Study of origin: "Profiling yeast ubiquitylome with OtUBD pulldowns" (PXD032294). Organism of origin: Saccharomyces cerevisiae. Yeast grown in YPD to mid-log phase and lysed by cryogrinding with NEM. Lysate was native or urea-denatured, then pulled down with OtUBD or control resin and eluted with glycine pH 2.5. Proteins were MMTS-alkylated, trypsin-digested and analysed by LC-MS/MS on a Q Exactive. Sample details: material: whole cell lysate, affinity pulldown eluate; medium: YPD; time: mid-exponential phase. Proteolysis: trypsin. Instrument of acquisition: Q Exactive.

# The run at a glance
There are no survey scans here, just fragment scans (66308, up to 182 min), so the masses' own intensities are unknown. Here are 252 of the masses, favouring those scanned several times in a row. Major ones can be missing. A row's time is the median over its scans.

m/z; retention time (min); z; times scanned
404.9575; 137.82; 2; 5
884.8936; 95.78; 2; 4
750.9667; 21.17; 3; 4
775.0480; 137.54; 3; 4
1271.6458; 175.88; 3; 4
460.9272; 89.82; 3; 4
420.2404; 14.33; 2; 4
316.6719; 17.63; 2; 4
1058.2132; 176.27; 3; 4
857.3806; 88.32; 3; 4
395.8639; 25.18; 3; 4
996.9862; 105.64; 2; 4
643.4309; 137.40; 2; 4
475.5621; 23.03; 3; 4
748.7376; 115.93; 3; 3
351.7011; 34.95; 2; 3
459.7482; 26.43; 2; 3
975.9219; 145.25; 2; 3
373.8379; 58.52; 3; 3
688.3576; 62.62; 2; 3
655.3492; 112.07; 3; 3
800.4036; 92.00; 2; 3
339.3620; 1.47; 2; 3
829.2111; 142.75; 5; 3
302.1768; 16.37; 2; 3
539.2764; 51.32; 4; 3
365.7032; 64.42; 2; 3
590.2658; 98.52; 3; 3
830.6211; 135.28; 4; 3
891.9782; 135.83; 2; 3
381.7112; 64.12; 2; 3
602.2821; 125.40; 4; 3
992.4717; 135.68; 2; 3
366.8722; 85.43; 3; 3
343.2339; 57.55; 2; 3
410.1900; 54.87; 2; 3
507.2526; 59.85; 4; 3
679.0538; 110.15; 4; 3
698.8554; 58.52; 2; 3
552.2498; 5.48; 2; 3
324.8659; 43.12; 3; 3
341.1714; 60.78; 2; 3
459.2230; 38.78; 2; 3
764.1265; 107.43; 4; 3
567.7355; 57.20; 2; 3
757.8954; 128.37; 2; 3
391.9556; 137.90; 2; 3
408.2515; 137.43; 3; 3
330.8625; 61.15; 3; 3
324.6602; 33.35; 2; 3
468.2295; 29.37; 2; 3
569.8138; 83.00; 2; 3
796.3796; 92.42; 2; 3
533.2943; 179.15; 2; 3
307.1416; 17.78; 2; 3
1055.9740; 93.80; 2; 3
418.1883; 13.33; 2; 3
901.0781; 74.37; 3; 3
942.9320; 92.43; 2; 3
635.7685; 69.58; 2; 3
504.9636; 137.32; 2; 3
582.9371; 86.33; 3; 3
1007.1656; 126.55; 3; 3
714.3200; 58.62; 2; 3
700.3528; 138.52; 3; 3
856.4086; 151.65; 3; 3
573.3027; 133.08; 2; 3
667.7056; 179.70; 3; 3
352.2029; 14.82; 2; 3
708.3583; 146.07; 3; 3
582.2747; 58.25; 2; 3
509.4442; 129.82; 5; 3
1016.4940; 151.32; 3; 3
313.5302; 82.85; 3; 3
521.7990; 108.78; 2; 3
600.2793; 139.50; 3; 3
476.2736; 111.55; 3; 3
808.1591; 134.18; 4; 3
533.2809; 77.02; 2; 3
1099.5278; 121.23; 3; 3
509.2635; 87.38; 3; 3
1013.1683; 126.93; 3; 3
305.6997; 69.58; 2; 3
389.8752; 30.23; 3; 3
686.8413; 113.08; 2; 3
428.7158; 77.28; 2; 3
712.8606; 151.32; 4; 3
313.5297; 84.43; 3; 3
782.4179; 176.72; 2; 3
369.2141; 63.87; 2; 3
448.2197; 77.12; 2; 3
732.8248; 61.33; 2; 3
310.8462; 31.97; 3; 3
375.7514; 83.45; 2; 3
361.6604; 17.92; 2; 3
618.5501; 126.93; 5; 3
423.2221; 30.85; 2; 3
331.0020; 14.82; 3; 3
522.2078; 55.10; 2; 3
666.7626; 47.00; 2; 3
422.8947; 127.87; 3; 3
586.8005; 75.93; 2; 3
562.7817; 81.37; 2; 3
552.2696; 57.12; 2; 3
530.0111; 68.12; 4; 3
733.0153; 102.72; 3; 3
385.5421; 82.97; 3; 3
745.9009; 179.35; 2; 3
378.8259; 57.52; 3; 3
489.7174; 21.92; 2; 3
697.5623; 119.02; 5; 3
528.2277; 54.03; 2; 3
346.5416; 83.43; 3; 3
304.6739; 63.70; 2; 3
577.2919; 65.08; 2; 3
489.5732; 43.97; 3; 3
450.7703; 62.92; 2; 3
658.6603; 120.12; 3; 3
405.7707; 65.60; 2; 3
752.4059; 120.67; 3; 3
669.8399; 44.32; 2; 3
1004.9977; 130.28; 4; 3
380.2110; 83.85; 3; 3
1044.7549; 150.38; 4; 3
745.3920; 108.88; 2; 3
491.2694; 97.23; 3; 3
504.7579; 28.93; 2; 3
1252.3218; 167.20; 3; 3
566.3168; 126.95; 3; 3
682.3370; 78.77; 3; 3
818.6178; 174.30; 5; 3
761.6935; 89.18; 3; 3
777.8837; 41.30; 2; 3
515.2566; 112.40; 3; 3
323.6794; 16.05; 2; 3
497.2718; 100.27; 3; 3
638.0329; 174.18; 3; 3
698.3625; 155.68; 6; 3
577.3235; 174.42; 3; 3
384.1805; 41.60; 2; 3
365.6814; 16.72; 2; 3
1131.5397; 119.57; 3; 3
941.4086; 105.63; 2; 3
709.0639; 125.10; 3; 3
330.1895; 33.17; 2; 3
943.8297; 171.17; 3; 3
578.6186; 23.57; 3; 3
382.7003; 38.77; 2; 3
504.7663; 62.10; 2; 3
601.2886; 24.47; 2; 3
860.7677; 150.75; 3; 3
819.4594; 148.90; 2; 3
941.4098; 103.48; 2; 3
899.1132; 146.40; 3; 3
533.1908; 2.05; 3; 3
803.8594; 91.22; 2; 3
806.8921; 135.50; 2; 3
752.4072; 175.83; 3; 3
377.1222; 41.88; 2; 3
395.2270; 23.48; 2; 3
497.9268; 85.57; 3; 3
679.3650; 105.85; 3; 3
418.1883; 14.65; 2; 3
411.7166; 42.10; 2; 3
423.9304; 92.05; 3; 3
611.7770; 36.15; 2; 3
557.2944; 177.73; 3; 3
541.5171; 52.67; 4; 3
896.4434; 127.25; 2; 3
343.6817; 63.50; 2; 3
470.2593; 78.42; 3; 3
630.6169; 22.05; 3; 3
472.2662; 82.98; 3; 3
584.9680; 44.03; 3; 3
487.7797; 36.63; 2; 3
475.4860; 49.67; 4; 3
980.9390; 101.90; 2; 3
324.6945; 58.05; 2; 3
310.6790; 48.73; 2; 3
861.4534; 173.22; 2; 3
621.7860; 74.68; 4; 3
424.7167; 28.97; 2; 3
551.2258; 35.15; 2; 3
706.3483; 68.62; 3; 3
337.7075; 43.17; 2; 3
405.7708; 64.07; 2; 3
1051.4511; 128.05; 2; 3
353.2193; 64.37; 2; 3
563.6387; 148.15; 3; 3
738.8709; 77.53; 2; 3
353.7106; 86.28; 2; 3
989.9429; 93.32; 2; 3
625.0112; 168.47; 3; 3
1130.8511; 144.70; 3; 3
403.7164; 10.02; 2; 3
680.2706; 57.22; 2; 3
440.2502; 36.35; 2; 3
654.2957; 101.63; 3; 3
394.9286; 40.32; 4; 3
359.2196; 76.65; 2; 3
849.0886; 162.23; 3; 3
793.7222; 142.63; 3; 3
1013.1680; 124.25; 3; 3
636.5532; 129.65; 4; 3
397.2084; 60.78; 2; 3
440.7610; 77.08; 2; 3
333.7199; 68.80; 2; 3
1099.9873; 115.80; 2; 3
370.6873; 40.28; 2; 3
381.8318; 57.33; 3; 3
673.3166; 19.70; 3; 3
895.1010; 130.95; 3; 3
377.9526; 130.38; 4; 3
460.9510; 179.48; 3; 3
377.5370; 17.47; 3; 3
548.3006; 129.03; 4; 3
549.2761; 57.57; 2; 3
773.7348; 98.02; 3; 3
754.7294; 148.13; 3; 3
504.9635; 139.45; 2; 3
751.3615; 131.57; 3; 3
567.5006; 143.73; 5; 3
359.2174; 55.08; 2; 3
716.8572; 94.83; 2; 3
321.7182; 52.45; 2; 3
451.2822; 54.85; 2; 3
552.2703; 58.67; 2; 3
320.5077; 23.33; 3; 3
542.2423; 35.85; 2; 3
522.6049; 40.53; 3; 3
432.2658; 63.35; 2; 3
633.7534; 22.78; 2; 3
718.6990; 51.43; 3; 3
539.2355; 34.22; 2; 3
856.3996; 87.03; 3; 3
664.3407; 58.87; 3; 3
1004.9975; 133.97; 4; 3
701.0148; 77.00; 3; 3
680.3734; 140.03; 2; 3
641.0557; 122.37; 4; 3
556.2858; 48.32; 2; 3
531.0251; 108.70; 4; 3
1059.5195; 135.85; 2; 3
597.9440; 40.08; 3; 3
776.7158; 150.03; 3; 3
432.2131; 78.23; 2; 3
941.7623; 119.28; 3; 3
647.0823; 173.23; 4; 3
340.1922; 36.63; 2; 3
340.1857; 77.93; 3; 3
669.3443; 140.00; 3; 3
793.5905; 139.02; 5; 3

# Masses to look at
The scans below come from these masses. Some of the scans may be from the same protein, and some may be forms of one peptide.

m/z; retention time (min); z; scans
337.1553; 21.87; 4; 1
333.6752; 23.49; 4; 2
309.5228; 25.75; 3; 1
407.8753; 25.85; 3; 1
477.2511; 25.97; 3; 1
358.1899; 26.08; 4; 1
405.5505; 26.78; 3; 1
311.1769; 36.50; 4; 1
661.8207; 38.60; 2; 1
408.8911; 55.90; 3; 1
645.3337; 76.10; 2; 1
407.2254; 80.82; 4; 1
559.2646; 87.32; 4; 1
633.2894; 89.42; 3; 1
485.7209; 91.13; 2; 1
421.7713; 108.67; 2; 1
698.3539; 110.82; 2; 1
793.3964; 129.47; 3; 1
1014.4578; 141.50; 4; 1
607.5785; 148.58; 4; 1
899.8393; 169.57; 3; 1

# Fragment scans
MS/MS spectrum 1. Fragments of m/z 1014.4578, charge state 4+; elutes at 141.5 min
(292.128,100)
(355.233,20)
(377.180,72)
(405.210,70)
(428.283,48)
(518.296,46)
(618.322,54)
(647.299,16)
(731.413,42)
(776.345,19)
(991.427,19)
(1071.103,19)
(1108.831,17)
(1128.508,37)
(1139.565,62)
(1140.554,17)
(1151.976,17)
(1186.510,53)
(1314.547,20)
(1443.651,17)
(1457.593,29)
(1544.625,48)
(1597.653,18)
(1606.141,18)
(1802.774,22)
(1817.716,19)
Proposed sequence: no peptide assigned

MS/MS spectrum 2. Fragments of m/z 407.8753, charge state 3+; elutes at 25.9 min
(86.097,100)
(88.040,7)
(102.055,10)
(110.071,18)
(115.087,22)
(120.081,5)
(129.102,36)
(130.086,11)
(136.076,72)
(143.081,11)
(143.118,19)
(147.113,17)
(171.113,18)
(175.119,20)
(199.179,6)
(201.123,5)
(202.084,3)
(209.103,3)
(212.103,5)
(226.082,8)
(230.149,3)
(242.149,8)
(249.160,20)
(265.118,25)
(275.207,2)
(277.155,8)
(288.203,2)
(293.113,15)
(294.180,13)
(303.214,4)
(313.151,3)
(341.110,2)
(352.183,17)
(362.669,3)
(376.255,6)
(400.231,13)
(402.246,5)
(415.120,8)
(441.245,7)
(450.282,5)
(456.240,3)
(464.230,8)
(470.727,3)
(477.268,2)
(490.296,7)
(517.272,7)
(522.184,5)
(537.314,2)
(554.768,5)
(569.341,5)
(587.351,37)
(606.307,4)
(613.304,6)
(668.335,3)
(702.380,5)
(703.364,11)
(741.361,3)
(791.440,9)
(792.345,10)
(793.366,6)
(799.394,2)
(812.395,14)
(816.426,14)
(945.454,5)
Proposed sequence: IYENDPNTKK, 0.99
Protein: Delta(7)-sterol 5(6)-desaturase ERG3 (ERG3, P32353)
Ions assigned: 147.113 = y1 +K | 275.207 = y2 +K | 376.255 = y3 +T | 490.296 = y4 +N | 587.351 = y5 +P | 294.180 = y5++ | 702.380 = y6 +D | 816.426 = y7 +N | 945.454 = y8 +E | 554.768 = y9++ +Y | 277.155 = b2 +IY | 129.102 = y1-H2O | 130.086 = y1-NH3 | 569.341 = y5-H2O | 799.394 = y7-NH3 | 464.230 = y8-H2O++ | 249.160 = a2 | 212.103 = int(PN) | 230.149 = int(TK) | 265.118 = int(YE-CO) | 293.113 = int(YE) | 313.151 = int(PNT) | 441.245 = int(PNTK) | 522.184 = int(YEND) | 86.097 = Imm-L/I | 88.040 = Imm-D | 102.055 = Imm-E | 136.076 = Imm-Y

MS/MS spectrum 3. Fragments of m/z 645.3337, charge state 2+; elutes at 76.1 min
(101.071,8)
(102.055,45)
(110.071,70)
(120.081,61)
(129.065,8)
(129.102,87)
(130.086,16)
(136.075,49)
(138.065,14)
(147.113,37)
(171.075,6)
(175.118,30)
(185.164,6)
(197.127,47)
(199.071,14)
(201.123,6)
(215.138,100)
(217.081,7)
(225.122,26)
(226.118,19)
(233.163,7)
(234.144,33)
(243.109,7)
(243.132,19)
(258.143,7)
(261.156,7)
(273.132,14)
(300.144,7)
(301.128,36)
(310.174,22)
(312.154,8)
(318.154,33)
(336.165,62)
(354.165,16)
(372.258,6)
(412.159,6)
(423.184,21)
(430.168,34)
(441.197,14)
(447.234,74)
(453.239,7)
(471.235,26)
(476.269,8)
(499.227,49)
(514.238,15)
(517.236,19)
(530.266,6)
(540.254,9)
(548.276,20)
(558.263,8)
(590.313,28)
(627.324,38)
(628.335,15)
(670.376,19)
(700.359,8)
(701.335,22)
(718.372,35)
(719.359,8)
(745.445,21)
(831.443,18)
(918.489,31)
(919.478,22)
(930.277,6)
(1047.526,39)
Proposed sequence: EIESLQNEISK, 0.99
Protein: Uncharacterized protein YEL043W (YEL043W, P32618)
Ions assigned: 147.113 = y1 +K | 234.144 = y2 +S | 476.269 = y4 +EI | 590.313 = y5 +N | 718.372 = y6 +Q | 831.443 = y7 +L | 918.489 = y8 +S | 1047.526 = y9 +E | 243.132 = b2 +EI | 700.359 = b6 | 129.102 = y1-H2O | 130.086 = y1-NH3 | 701.335 = y6-NH3 | 225.122 = b2-H2O | 354.165 = b3-H2O | 441.197 = b4-H2O | 102.055 = a1 | 215.138 = a2 | 101.071 = Imm-Q

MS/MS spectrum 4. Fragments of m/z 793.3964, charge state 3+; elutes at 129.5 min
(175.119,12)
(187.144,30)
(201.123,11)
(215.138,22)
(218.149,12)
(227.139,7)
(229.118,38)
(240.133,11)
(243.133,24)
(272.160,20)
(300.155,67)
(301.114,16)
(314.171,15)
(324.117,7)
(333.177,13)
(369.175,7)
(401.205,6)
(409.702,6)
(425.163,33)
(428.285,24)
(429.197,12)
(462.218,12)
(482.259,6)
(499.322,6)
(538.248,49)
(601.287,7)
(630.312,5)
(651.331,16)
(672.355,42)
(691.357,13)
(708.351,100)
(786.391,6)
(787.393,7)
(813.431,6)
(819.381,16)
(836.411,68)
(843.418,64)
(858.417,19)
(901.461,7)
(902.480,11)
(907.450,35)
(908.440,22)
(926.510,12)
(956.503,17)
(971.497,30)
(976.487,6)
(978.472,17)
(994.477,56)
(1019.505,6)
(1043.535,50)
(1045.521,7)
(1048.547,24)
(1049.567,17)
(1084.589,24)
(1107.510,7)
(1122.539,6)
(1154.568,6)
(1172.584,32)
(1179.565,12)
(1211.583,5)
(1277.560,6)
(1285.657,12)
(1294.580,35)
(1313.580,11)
Proposed sequence: SALEAEKELLN[Deamidated]GQSAQGIITC[Methylthio]R, 0.90
Protein: Glycerol-3-phosphate dehydrogenase [NAD(+)] 2, mitochondrial (GPD2, P41911)
Ions assigned: 175.119 = y1 +R | 324.117 = y2 +C[Methylthio] | 425.163 = y3 +T | 538.248 = y4 +I | 651.331 = y5 +I | 708.351 = y6 +G | 836.411 = y7 +Q | 907.450 = y8 +A | 994.477 = y9 +S | 1122.539 = y10 +Q | 1179.565 = y11 +G | 1294.580 = y12 +N[Deamidated] | 272.160 = b3 +SAL | 401.205 = b4 +E | 601.287 = b6 +AE | 858.417 = b8 +KE | 971.497 = b9 +L | 1084.589 = b10 +L | 819.381 = y7-NH3 | 409.702 = y7-H2O++ | 1277.560 = y12-NH3 | 1019.505 = b20-NH3++ | 787.393 = precursor-H2O+++ | 187.144 = int(IT-CO) | 201.123 = int(LN[Deamidated]-CO) | 215.138 = int(IT) | 229.118 = int(LN[Deamidated]) | 243.133 = int(LE) | 301.114 = int(N[Deamidated]GQ) | 314.171 = int(ALE)

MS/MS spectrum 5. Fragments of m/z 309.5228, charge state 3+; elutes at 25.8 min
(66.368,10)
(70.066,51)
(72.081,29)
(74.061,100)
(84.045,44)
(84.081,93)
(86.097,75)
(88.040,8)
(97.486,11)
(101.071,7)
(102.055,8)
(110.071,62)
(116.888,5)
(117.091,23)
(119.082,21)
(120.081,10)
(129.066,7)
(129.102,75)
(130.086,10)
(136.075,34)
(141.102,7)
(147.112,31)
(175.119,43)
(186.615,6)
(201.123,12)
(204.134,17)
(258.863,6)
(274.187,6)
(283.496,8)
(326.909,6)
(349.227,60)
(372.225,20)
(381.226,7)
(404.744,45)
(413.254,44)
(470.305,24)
Proposed sequence: TQARPVVR, 0.90
Protein: Protoheme IX farnesyltransferase, mitochondrial (COX10, P21592)
Ions assigned: 175.119 = y1 +R | 274.187 = y2 +V | 470.305 = y4 +PV | 349.227 = y6++ +AR | 413.254 = y7++ +Q | 404.744 = y7-NH3++ | 74.061 = a1 | 70.066 = Imm-P | 72.081 = Imm-V | 84.045 = Imm-Q-NH3 | 101.071 = Imm-Q

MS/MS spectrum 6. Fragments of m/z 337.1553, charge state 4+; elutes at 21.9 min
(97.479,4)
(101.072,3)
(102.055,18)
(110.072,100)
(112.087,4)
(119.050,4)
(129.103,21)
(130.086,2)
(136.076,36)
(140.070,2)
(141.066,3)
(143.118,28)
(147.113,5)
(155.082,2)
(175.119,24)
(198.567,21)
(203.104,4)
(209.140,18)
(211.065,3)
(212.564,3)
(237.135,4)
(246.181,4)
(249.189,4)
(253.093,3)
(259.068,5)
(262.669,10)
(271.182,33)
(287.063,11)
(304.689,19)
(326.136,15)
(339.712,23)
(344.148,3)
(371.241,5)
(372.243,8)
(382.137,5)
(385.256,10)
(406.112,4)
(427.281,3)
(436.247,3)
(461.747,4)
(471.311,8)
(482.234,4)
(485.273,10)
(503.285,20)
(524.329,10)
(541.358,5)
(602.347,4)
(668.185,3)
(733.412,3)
Proposed sequence: HC[Methylthio]HEDHPIRR, 0.99
Protein: Glycerol-3-phosphate dehydrogenase [NAD(+)] 2, mitochondrial (GPD2, P41911)
Ions assigned: 175.119 = y1 +R | 541.358 = y4 +PIR | 271.182 = y4++ | 339.712 = y5++ +H | 461.747 = y7++ +ED | 287.063 = b2 +HC[Methylthio] | 212.564 = b3++ +H | 427.281 = y3-NH3 | 524.329 = y4-NH3 | 262.669 = y4-NH3++ | 406.112 = b3-H2O | 259.068 = a2 | 253.093 = int(DH) | 382.137 = int(HED) | 102.055 = Imm-E | 110.072 = Imm-H | 112.087 = Imm-R-NH3

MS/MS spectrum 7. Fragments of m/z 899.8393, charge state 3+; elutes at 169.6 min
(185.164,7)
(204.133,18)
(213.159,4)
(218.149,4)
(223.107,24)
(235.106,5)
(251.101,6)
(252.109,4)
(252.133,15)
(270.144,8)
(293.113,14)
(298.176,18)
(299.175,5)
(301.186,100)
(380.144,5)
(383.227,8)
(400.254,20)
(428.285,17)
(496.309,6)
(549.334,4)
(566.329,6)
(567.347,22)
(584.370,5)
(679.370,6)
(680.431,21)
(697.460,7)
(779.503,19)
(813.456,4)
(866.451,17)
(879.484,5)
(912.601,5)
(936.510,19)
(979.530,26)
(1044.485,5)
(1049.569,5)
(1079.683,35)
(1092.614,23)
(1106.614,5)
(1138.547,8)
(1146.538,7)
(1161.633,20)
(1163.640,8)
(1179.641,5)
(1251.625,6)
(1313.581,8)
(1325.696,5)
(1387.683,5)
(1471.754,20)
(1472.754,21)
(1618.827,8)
Proposed sequence: TTILHNWLLSYEFPATLIALVPGK, 0.99
Protein: FACT complex subunit SPT16 (SPT16, P32558)
Ions assigned: 204.133 = y2 +GK | 301.186 = y3 +P | 400.254 = y4 +V | 584.370 = y6 +AL | 697.460 = y7 +I | 1079.683 = y11 | 566.329 = b5 | 866.451 = b7 +NW | 979.530 = b8 +L | 1092.614 = b9 +L | 1179.641 = b10 +S | 1471.754 = b12 +YE | 1618.827 = b13 +F | 383.227 = y4-NH3 | 496.309 = y5-NH3 | 567.347 = y6-NH3 | 680.431 = y7-NH3 | 298.176 = b3-H2O | 1161.633 = b10-H2O | 1325.696 = b11-NH3 | 185.164 = int(LV-CO) | 213.159 = int(LV) | 223.107 = int(SY-CO) | 251.101 = int(SY) | 252.109 = int(HN) | 252.133 = int(PAT-H2O) | 270.144 = int(PAT) | 293.113 = int(YE) | 380.144 = int(SYE) | 1472.754 = b12 isotope

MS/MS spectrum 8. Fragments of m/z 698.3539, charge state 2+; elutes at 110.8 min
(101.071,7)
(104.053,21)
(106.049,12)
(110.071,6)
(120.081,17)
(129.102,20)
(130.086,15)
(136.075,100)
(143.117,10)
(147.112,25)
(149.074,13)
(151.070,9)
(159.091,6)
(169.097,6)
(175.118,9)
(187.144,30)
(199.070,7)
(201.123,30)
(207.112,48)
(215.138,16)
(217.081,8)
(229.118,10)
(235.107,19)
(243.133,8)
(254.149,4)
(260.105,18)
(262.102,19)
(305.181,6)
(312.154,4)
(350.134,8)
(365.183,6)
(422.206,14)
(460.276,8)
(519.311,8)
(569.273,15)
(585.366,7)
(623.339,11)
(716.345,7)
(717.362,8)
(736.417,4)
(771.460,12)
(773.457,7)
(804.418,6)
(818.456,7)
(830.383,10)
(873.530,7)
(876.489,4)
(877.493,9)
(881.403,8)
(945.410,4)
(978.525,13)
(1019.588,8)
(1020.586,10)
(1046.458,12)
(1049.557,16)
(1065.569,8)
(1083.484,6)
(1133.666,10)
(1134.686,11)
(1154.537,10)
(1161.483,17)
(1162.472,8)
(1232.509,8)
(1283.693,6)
Proposed sequence: DLDSFSIDDLKK, 0.90
Protein: Uncharacterized protein YEL043W (YEL043W, P32618)
Ions assigned: 147.112 = y1 +K | 818.456 = y7 | 229.118 = b2 +DL | 129.102 = y1-H2O | 130.086 = y1-NH3 | 201.123 = a2 | 120.081 = Imm-F

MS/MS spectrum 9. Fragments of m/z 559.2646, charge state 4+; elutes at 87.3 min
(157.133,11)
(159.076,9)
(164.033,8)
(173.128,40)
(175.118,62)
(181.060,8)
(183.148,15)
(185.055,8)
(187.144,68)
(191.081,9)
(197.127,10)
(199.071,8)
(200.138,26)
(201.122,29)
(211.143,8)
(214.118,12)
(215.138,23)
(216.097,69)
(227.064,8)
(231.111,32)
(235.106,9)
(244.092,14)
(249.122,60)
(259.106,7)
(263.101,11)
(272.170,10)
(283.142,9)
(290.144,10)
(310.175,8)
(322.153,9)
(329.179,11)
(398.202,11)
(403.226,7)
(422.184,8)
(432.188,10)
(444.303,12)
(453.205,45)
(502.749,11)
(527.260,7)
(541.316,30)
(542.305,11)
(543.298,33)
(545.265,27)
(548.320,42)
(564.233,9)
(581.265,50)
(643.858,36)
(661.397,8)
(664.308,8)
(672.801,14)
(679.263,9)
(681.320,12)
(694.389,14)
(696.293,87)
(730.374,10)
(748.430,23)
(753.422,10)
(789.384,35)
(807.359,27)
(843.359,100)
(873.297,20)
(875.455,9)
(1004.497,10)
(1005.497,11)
Proposed sequence: SQISFYFNNEEEDNNKKK, 0.90
Protein: FACT complex subunit SPT16 (SPT16, P32558)
Ions assigned: 875.455 = y7 | 1004.497 = y8 +E | 502.749 = y8++ | 681.320 = y11++ +NNE | 216.097 = b2 +SQ | 329.179 = b3 +I | 672.801 = y11-NH3++ | 199.071 = b2-NH3 | 398.202 = b4-H2O | 545.265 = b5-H2O | 1005.497 = y8 isotope

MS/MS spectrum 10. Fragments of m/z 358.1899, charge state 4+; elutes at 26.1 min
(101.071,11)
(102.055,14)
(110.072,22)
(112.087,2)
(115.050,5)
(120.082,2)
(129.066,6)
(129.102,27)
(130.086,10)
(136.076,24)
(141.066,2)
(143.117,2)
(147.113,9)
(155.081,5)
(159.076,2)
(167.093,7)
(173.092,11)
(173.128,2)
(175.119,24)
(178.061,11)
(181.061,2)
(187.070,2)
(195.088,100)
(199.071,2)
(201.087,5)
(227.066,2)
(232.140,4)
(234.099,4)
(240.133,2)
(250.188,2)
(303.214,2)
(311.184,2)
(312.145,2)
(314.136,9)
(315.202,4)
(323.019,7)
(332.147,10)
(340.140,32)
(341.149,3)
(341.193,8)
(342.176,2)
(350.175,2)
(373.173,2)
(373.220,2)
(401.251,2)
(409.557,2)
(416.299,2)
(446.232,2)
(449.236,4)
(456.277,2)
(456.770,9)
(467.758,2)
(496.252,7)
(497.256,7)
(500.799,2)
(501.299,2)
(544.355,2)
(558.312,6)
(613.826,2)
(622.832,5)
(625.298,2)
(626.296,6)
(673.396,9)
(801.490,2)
Proposed sequence: GGAEDAQKEQIRK, 0.90
Protein: FACT complex subunit SPT16 (SPT16, P32558)
Ions assigned: 147.113 = y1 +K | 303.214 = y2 +R | 416.299 = y3 +I | 544.355 = y4 +Q | 673.396 = y5 +E | 801.490 = y6 +K | 401.251 = y6++ | 500.799 = y8++ +AQ | 558.312 = y9++ +D | 622.832 = y10++ +E | 115.050 = b2 +GG | 129.102 = y1-H2O | 130.086 = y1-NH3 | 456.277 = y7-H2O++ | 456.770 = y7-NH3++ | 613.826 = y10-H2O++ | 101.071 = Imm-Q | 102.055 = Imm-E | 112.087 = Imm-R-NH3 | 501.299 = y8++ isotope

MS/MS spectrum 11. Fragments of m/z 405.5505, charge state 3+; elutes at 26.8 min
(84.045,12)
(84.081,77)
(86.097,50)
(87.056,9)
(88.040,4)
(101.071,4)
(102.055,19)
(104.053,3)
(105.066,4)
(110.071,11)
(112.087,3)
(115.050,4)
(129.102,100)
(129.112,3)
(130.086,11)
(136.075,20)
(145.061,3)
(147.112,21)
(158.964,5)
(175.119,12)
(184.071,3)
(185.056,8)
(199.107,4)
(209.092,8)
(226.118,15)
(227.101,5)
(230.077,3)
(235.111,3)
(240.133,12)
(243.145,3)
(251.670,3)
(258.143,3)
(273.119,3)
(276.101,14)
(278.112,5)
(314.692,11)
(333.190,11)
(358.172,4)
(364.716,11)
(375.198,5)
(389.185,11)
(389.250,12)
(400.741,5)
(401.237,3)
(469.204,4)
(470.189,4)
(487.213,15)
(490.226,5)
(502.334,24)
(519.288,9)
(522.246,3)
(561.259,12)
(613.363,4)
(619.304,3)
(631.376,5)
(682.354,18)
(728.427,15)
Proposed sequence: NN[Deamidated]KEPELNKK, 0.65; N[Deamidated]NKEPELNKK, 0.35
These differ only in where the modification sits.
Protein: FACT complex subunit SPT16 (SPT16, P32558)
Ions assigned, taking the likeliest candidate: 147.112 = y1 +K | 389.250 = y3 +NK | 502.334 = y4 +L | 251.670 = y4++ | 631.376 = y5 +E | 728.427 = y6 +P | 364.716 = y6++ | 230.077 = b2 +NN[Deamidated] | 358.172 = b3 +K | 487.213 = b4 +E | 129.102 = y1-H2O | 130.086 = y1-NH3 | 613.363 = y5-H2O | 469.204 = b4-H2O | 470.189 = b4-NH3 | 87.056 = a1 | 84.045 = Imm-E-H2O | 84.081 = Imm-K-NH3 | 86.097 = Imm-L/I | 102.055 = Imm-E

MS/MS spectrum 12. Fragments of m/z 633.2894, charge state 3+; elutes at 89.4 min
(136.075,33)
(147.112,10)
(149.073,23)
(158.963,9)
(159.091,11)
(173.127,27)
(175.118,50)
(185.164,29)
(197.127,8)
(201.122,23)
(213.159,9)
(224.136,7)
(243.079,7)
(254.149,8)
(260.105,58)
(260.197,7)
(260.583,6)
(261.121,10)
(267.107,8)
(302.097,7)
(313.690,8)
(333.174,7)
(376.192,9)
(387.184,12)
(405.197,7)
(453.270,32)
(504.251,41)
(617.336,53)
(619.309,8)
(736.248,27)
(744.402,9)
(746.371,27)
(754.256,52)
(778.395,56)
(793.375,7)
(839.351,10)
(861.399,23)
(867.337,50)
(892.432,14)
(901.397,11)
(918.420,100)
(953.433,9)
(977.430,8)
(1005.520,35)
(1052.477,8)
Proposed sequence: EHNEEDIIGDELQNSR, 0.99
Protein: Rho-GTPase-activating protein RGD3 (RGD3, P38870)
Ions assigned: 175.118 = y1 +R | 376.192 = y3 +NS | 504.251 = y4 +Q | 617.336 = y5 +L | 746.371 = y6 +E | 861.399 = y7 +D | 918.420 = y8 +G | 267.107 = b2 +EH | 754.256 = b6 | 867.337 = b7 +I | 901.397 = y8-NH3 | 736.248 = b6-H2O | 839.351 = a7 | 302.097 = int(GDE)

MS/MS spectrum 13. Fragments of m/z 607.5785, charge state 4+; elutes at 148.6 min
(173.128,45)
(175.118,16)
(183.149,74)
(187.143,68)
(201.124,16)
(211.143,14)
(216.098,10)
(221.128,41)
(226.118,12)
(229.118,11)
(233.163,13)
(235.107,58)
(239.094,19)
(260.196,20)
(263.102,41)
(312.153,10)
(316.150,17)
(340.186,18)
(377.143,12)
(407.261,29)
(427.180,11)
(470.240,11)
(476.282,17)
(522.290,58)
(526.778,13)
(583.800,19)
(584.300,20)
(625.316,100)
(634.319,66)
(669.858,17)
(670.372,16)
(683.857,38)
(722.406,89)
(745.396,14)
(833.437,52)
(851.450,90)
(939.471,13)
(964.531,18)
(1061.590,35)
Proposed sequence: DFNKPVTHINTVPIESLDFLK, 0.99
Protein: FACT complex subunit SPT16 (SPT16, P32558)
Ions assigned: 260.196 = y2 +LK | 407.261 = y3 +F | 522.290 = y4 +D | 722.406 = y6 +SL | 851.450 = y7 +E | 964.531 = y8 +I | 1061.590 = y9 +P | 263.102 = b2 +DF | 377.143 = b3 +N | 939.471 = b8 | 470.240 = b8++ | 526.778 = b9++ +I | 583.800 = b10++ +N | 634.319 = b11++ +T | 683.857 = b12++ +V | 833.437 = y7-H2O | 625.316 = b11-H2O++ | 235.107 = a2 | 173.128 = int(VT-CO) | 183.149 = int(PI-CO) | 201.124 = int(VT) | 211.143 = int(PI) | 216.098 = int(NT) | 229.118 = int(LD) | 316.150 = int(SLD) | 340.186 = int(PIE) | 584.300 = b10++ isotope

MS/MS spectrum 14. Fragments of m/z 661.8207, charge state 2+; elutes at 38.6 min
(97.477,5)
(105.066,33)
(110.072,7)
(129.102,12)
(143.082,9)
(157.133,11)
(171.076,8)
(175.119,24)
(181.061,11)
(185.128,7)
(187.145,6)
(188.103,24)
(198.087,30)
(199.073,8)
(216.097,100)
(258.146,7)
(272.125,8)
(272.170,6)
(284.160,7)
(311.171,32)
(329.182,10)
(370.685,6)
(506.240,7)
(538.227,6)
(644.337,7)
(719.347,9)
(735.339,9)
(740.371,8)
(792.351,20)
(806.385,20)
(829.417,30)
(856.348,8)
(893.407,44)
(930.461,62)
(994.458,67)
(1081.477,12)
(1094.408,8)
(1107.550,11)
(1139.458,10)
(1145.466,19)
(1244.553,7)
Proposed sequence: NTITSSTAM[Oxidation]QPR, 0.99
Protein: Uncharacterized protein YEL043W (YEL043W, P32618)
Ions assigned: 175.119 = y1 +R | 272.170 = y2 +P | 719.347 = y6 | 806.385 = y7 +S | 893.407 = y8 +S | 994.458 = y9 +T | 1107.550 = y10 +I | 216.097 = b2 +NT | 329.182 = b3 +I | 829.417 = y8-CH4SO | 930.461 = y9-CH4SO | 198.087 = b2-H2O | 199.073 = b2-NH3 | 311.171 = b3-H2O | 188.103 = a2

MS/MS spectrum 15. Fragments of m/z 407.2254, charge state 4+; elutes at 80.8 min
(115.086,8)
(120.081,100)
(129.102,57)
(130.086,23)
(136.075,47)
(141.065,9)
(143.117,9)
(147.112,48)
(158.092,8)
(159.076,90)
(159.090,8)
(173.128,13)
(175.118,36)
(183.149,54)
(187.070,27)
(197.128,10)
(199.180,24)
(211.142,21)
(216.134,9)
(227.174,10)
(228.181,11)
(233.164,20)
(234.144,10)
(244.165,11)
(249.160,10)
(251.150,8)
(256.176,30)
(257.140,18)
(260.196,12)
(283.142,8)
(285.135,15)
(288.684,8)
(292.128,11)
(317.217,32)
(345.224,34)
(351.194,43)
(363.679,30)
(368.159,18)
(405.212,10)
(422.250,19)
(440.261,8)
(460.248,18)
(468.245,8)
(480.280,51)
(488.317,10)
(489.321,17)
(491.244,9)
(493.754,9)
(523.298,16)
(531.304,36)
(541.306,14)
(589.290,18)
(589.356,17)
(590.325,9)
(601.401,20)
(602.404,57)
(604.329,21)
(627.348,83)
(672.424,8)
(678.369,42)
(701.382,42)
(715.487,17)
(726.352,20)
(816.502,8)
Proposed sequence: RVPSTVFIHEN[Deamidated]GIR, 0.99
Protein: FACT complex subunit SPT16 (SPT16, P32558)
Ions assigned: 175.118 = y1 +R | 345.224 = y3 +GI | 460.248 = y4 +N[Deamidated] | 589.290 = y5 +E | 726.352 = y6 +H | 363.679 = y6++ | 493.754 = y8++ +FI | 256.176 = b2 +RV | 440.261 = b4 +PS | 541.306 = b5 +T | 158.092 = y1-NH3 | 120.081 = b2-NH3++ | 422.250 = b4-H2O | 523.298 = b5-H2O | 228.181 = a2

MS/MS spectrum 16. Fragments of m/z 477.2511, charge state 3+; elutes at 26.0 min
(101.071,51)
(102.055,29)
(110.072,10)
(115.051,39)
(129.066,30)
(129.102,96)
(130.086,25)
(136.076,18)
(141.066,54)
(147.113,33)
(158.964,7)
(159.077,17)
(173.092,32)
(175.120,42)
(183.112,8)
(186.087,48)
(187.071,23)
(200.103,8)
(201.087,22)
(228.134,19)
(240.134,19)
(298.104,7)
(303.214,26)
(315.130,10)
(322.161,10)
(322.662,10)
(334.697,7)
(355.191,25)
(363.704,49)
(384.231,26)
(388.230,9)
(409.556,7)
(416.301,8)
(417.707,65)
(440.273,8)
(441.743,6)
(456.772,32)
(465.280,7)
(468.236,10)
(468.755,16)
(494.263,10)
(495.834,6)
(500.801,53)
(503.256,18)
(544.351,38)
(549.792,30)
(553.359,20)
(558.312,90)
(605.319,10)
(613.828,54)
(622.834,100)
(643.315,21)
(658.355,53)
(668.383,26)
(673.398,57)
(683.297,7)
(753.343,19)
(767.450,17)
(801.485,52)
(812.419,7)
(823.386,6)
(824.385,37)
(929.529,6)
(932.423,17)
The same neutral mass as scan 10, at another charge and at about the same time. Recurring here: scan 10's y2, y3, y4, y5, y6, y8++, y9++ and y10++.
Proposed sequence: GGAEDAQKEQIRK, 0.99
Protein: FACT complex subunit SPT16 (SPT16, P32558)
Ions assigned: 147.113 = y1 +K | 303.214 = y2 +R | 416.301 = y3 +I | 544.351 = y4 +Q | 673.398 = y5 +E | 801.485 = y6 +K | 465.280 = y7++ +Q | 500.801 = y8++ +A | 558.312 = y9++ +D | 622.834 = y10++ +E | 658.355 = y11++ +A | 115.051 = b2 +GG | 186.087 = b3 +A | 315.130 = b4 +E | 129.102 = y1-H2O | 130.086 = y1-NH3 | 456.772 = y7-NH3++ | 613.828 = y10-H2O++ | 129.066 = int(GA) | 159.077 = int(DA-CO) | 173.092 = int(AE-CO) | 187.071 = int(DA) | 200.103 = int(AQ) | 201.087 = int(AE) | 101.071 = Imm-Q | 102.055 = Imm-E

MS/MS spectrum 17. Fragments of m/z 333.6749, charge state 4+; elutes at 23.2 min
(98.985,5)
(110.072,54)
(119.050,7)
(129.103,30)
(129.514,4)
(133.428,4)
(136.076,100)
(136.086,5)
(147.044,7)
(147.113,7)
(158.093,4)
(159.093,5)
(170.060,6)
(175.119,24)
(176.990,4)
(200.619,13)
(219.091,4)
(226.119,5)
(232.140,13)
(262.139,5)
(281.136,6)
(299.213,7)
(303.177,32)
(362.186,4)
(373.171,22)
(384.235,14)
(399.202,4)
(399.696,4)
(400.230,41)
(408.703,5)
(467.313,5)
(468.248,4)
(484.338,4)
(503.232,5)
Proposed sequence: KHHIDHYPAGR selected as M+1, 0.85; something else, 0.15
Protein: Homoaconitase, mitochondrial (LYS4, P49367)
Ions assigned: 175.119 = y1 +R | 232.140 = y2 +G | 303.177 = y3 +A | 400.230 = y4 +P | 200.619 = y4++ | 158.093 = y1-NH3 | 226.119 = int(PAG) | 503.232 = int(HHID) | 110.072 = Imm-H | 136.076 = Imm-Y

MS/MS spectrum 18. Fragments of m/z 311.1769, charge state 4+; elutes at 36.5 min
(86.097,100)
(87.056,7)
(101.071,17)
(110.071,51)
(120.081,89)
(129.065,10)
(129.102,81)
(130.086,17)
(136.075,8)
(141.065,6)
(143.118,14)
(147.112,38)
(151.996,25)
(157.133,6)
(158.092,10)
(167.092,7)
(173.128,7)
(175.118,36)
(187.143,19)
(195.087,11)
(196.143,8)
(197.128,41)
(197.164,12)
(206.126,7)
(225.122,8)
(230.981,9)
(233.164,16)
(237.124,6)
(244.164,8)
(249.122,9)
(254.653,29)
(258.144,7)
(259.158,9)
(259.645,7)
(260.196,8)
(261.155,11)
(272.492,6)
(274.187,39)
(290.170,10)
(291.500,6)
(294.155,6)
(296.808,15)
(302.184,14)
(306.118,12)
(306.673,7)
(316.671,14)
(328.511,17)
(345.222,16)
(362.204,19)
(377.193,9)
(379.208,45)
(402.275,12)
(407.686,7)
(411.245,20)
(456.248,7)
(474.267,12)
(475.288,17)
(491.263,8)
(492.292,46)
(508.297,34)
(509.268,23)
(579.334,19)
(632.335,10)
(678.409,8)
Proposed sequence: QLQGHVAPHVR, 0.99
Protein: Glycerol-3-phosphate dehydrogenase [NAD(+)] 2, mitochondrial (GPD2, P41911)
Ions assigned: 175.118 = y1 +R | 274.187 = y2 +V | 411.245 = y3 +H | 206.126 = y3++ | 508.297 = y4 +P | 254.653 = y4++ | 579.334 = y5 +A | 290.170 = y5++ | 678.409 = y6 +V | 272.492 = y7+++ +H | 291.500 = y8+++ +G | 158.092 = y1-NH3 | 225.122 = b2-NH3 | 101.071 = a1 | 306.673 = precursor-H2O++++ | 294.155 = int(GHV) | 86.097 = Imm-L/I | 110.071 = Imm-H

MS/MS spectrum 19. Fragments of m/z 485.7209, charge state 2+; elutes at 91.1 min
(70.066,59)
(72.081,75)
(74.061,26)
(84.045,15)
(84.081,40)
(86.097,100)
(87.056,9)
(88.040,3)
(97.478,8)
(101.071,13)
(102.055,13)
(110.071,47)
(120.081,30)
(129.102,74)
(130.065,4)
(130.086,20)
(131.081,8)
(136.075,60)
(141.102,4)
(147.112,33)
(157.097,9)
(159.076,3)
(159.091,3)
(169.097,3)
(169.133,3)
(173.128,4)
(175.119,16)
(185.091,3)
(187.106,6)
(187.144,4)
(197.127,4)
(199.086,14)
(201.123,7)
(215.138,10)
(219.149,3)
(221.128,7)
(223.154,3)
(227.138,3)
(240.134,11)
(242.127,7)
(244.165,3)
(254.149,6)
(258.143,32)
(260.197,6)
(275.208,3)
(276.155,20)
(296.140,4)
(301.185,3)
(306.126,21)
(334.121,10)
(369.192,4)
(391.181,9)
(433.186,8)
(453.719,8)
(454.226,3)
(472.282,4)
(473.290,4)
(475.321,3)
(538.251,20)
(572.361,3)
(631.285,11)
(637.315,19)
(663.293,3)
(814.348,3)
Proposed sequence: M[Oxidation]WVFDEK, 0.99
Protein: Glycerol-3-phosphate dehydrogenase [NAD(+)] 2, mitochondrial (GPD2, P41911)
Ions assigned: 147.112 = y1 +K | 276.155 = y2 +E | 391.181 = y3 +D | 538.251 = y4 +F | 637.315 = y5 +V | 334.121 = b2 +M[Oxidation]W | 433.186 = b3 +V | 129.102 = y1-H2O | 130.086 = y1-NH3 | 258.143 = y2-H2O | 369.192 = b3-CH4SO | 631.285 = b5-CH4SO | 306.126 = a2 | 453.719 = precursor-CH4SO++ | 72.081 = Imm-V | 84.045 = Imm-E-H2O | 84.081 = Imm-K-NH3 | 88.040 = Imm-D | 102.055 = Imm-E | 120.081 = Imm-F | 159.091 = Imm-W

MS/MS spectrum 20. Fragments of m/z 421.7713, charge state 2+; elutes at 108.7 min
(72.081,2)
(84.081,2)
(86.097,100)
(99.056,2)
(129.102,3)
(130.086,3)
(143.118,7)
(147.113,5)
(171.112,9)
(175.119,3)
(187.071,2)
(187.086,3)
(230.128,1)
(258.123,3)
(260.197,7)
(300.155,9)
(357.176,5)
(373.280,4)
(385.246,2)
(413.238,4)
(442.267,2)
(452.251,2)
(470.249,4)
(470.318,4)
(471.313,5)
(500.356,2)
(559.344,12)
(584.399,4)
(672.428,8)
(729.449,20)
Proposed sequence: LGLGEIIK, 0.99
Protein: Glycerol-3-phosphate dehydrogenase [NAD(+)] 2, mitochondrial (GPD2, P41911)
Ions assigned: 147.113 = y1 +K | 260.197 = y2 +I | 373.280 = y3 +I | 559.344 = y5 +GE | 672.428 = y6 +L | 729.449 = y7 +G | 171.112 = b2 +LG | 129.102 = y1-H2O | 130.086 = y1-NH3 | 452.251 = b5-H2O | 143.118 = a2 | 187.071 = int(GE) | 300.155 = int(LGE) | 357.176 = int(GLGE) | 413.238 = int(LGEI) | 84.081 = Imm-K-NH3 | 86.097 = Imm-L/I

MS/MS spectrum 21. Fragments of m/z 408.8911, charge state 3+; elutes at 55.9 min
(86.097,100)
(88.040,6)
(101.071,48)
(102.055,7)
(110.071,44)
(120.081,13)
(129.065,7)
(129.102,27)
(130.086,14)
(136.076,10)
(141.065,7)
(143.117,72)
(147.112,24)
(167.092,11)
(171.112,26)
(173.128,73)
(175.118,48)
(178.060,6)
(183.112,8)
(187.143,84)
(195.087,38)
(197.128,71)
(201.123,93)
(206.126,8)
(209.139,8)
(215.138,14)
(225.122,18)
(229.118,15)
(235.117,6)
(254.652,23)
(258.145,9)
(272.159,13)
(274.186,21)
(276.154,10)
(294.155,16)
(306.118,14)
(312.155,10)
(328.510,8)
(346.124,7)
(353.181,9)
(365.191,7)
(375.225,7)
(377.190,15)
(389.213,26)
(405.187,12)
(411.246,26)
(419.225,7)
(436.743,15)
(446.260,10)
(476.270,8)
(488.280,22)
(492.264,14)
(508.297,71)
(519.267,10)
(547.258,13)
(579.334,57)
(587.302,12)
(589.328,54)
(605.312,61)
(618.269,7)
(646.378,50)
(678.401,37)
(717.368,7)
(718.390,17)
Against scan 18, this peptide measures about 17.03 Da lighter. Shared peaks include that scan's y1, y2, y3, y3++, y4, y4++, y5 and y6.
Proposed sequence: [Gln->pyro-Glu]-QLQGHVAPHVR, 0.99
Protein: Glycerol-3-phosphate dehydrogenase [NAD(+)] 2, mitochondrial (GPD2, P41911)
Ions assigned: 175.118 = y1 +R | 274.186 = y2 +V | 411.246 = y3 +H | 206.126 = y3++ | 508.297 = y4 +P | 254.652 = y4++ | 579.334 = y5 +A | 678.401 = y6 +V | 436.743 = y8++ +GH | 225.122 = b2 +[Gln->pyro-Glu]-QL | 353.181 = b3 +Q | 547.258 = b5 +GH | 717.368 = b7 +VA | 492.264 = y9-NH3++ | 197.128 = a2 | 519.267 = a5 | 294.155 = int(GHV) | 365.191 = int(GHVA) | 86.097 = Imm-L/I | 101.071 = Imm-Q | 110.071 = Imm-H

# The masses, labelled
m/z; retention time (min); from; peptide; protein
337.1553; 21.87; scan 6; HC[Methylthio]HEDHPIRR; GPD2
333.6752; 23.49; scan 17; KHHIDHYPAGR selected as M+1; LYS4
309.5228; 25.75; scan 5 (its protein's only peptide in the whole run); TQARPVVR; COX10 (rests on one peptide)
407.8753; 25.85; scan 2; IYENDPNTKK; ERG3
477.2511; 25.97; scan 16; GGAEDAQKEQIRK; SPT16
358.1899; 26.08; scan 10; GGAEDAQKEQIRK; SPT16
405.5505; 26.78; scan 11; NN[Deamidated]KEPELNKK (site uncertain); SPT16
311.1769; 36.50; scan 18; QLQGHVAPHVR; GPD2
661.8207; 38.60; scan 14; NTITSSTAM[Oxidation]QPR; YEL043W
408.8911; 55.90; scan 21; [Gln->pyro-Glu]-QLQGHVAPHVR; GPD2
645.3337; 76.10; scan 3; EIESLQNEISK; YEL043W
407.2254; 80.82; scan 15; RVPSTVFIHEN[Deamidated]GIR; SPT16
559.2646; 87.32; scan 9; SQISFYFNNEEEDNNKKK; SPT16
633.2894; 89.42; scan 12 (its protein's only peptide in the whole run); EHNEEDIIGDELQNSR; RGD3 (rests on one peptide)
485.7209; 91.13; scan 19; M[Oxidation]WVFDEK; GPD2
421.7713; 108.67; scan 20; LGLGEIIK; GPD2
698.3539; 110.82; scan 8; DLDSFSIDDLKK; YEL043W
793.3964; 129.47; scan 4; SALEAEKELLN[Deamidated]GQSAQGIITC[Methylthio]R; GPD2
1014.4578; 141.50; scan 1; unlabelled; -
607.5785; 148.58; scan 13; DFNKPVTHINTVPIESLDFLK; SPT16
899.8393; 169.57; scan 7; TTILHNWLLSYEFPATLIALVPGK; SPT16

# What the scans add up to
- Scans 3, 8 and 14: 3 peptides of Uncharacterized protein YEL043W (YEL043W, P32618). These scans cover residues 153-164, 212-223 and 350-360 of its 956 residues.
- Scans 4, 6, 18, 19, 20 and 21: 5 peptides of Glycerol-3-phosphate dehydrogenase [NAD(+)] 2, mitochondrial (GPD2, P41911). These scans cover residues 60-69, 119-125, 185-195, 320-327 and 373-394 of its 440 residues.
- Scans 7, 9, 10, 11, 13, 15 and 16: 6 peptides of FACT complex subunit SPT16 (SPT16, P32558). These scans cover residues 48-71, 106-115, 441-458, 486-498, 693-706 and 891-911 of its 1035 residues.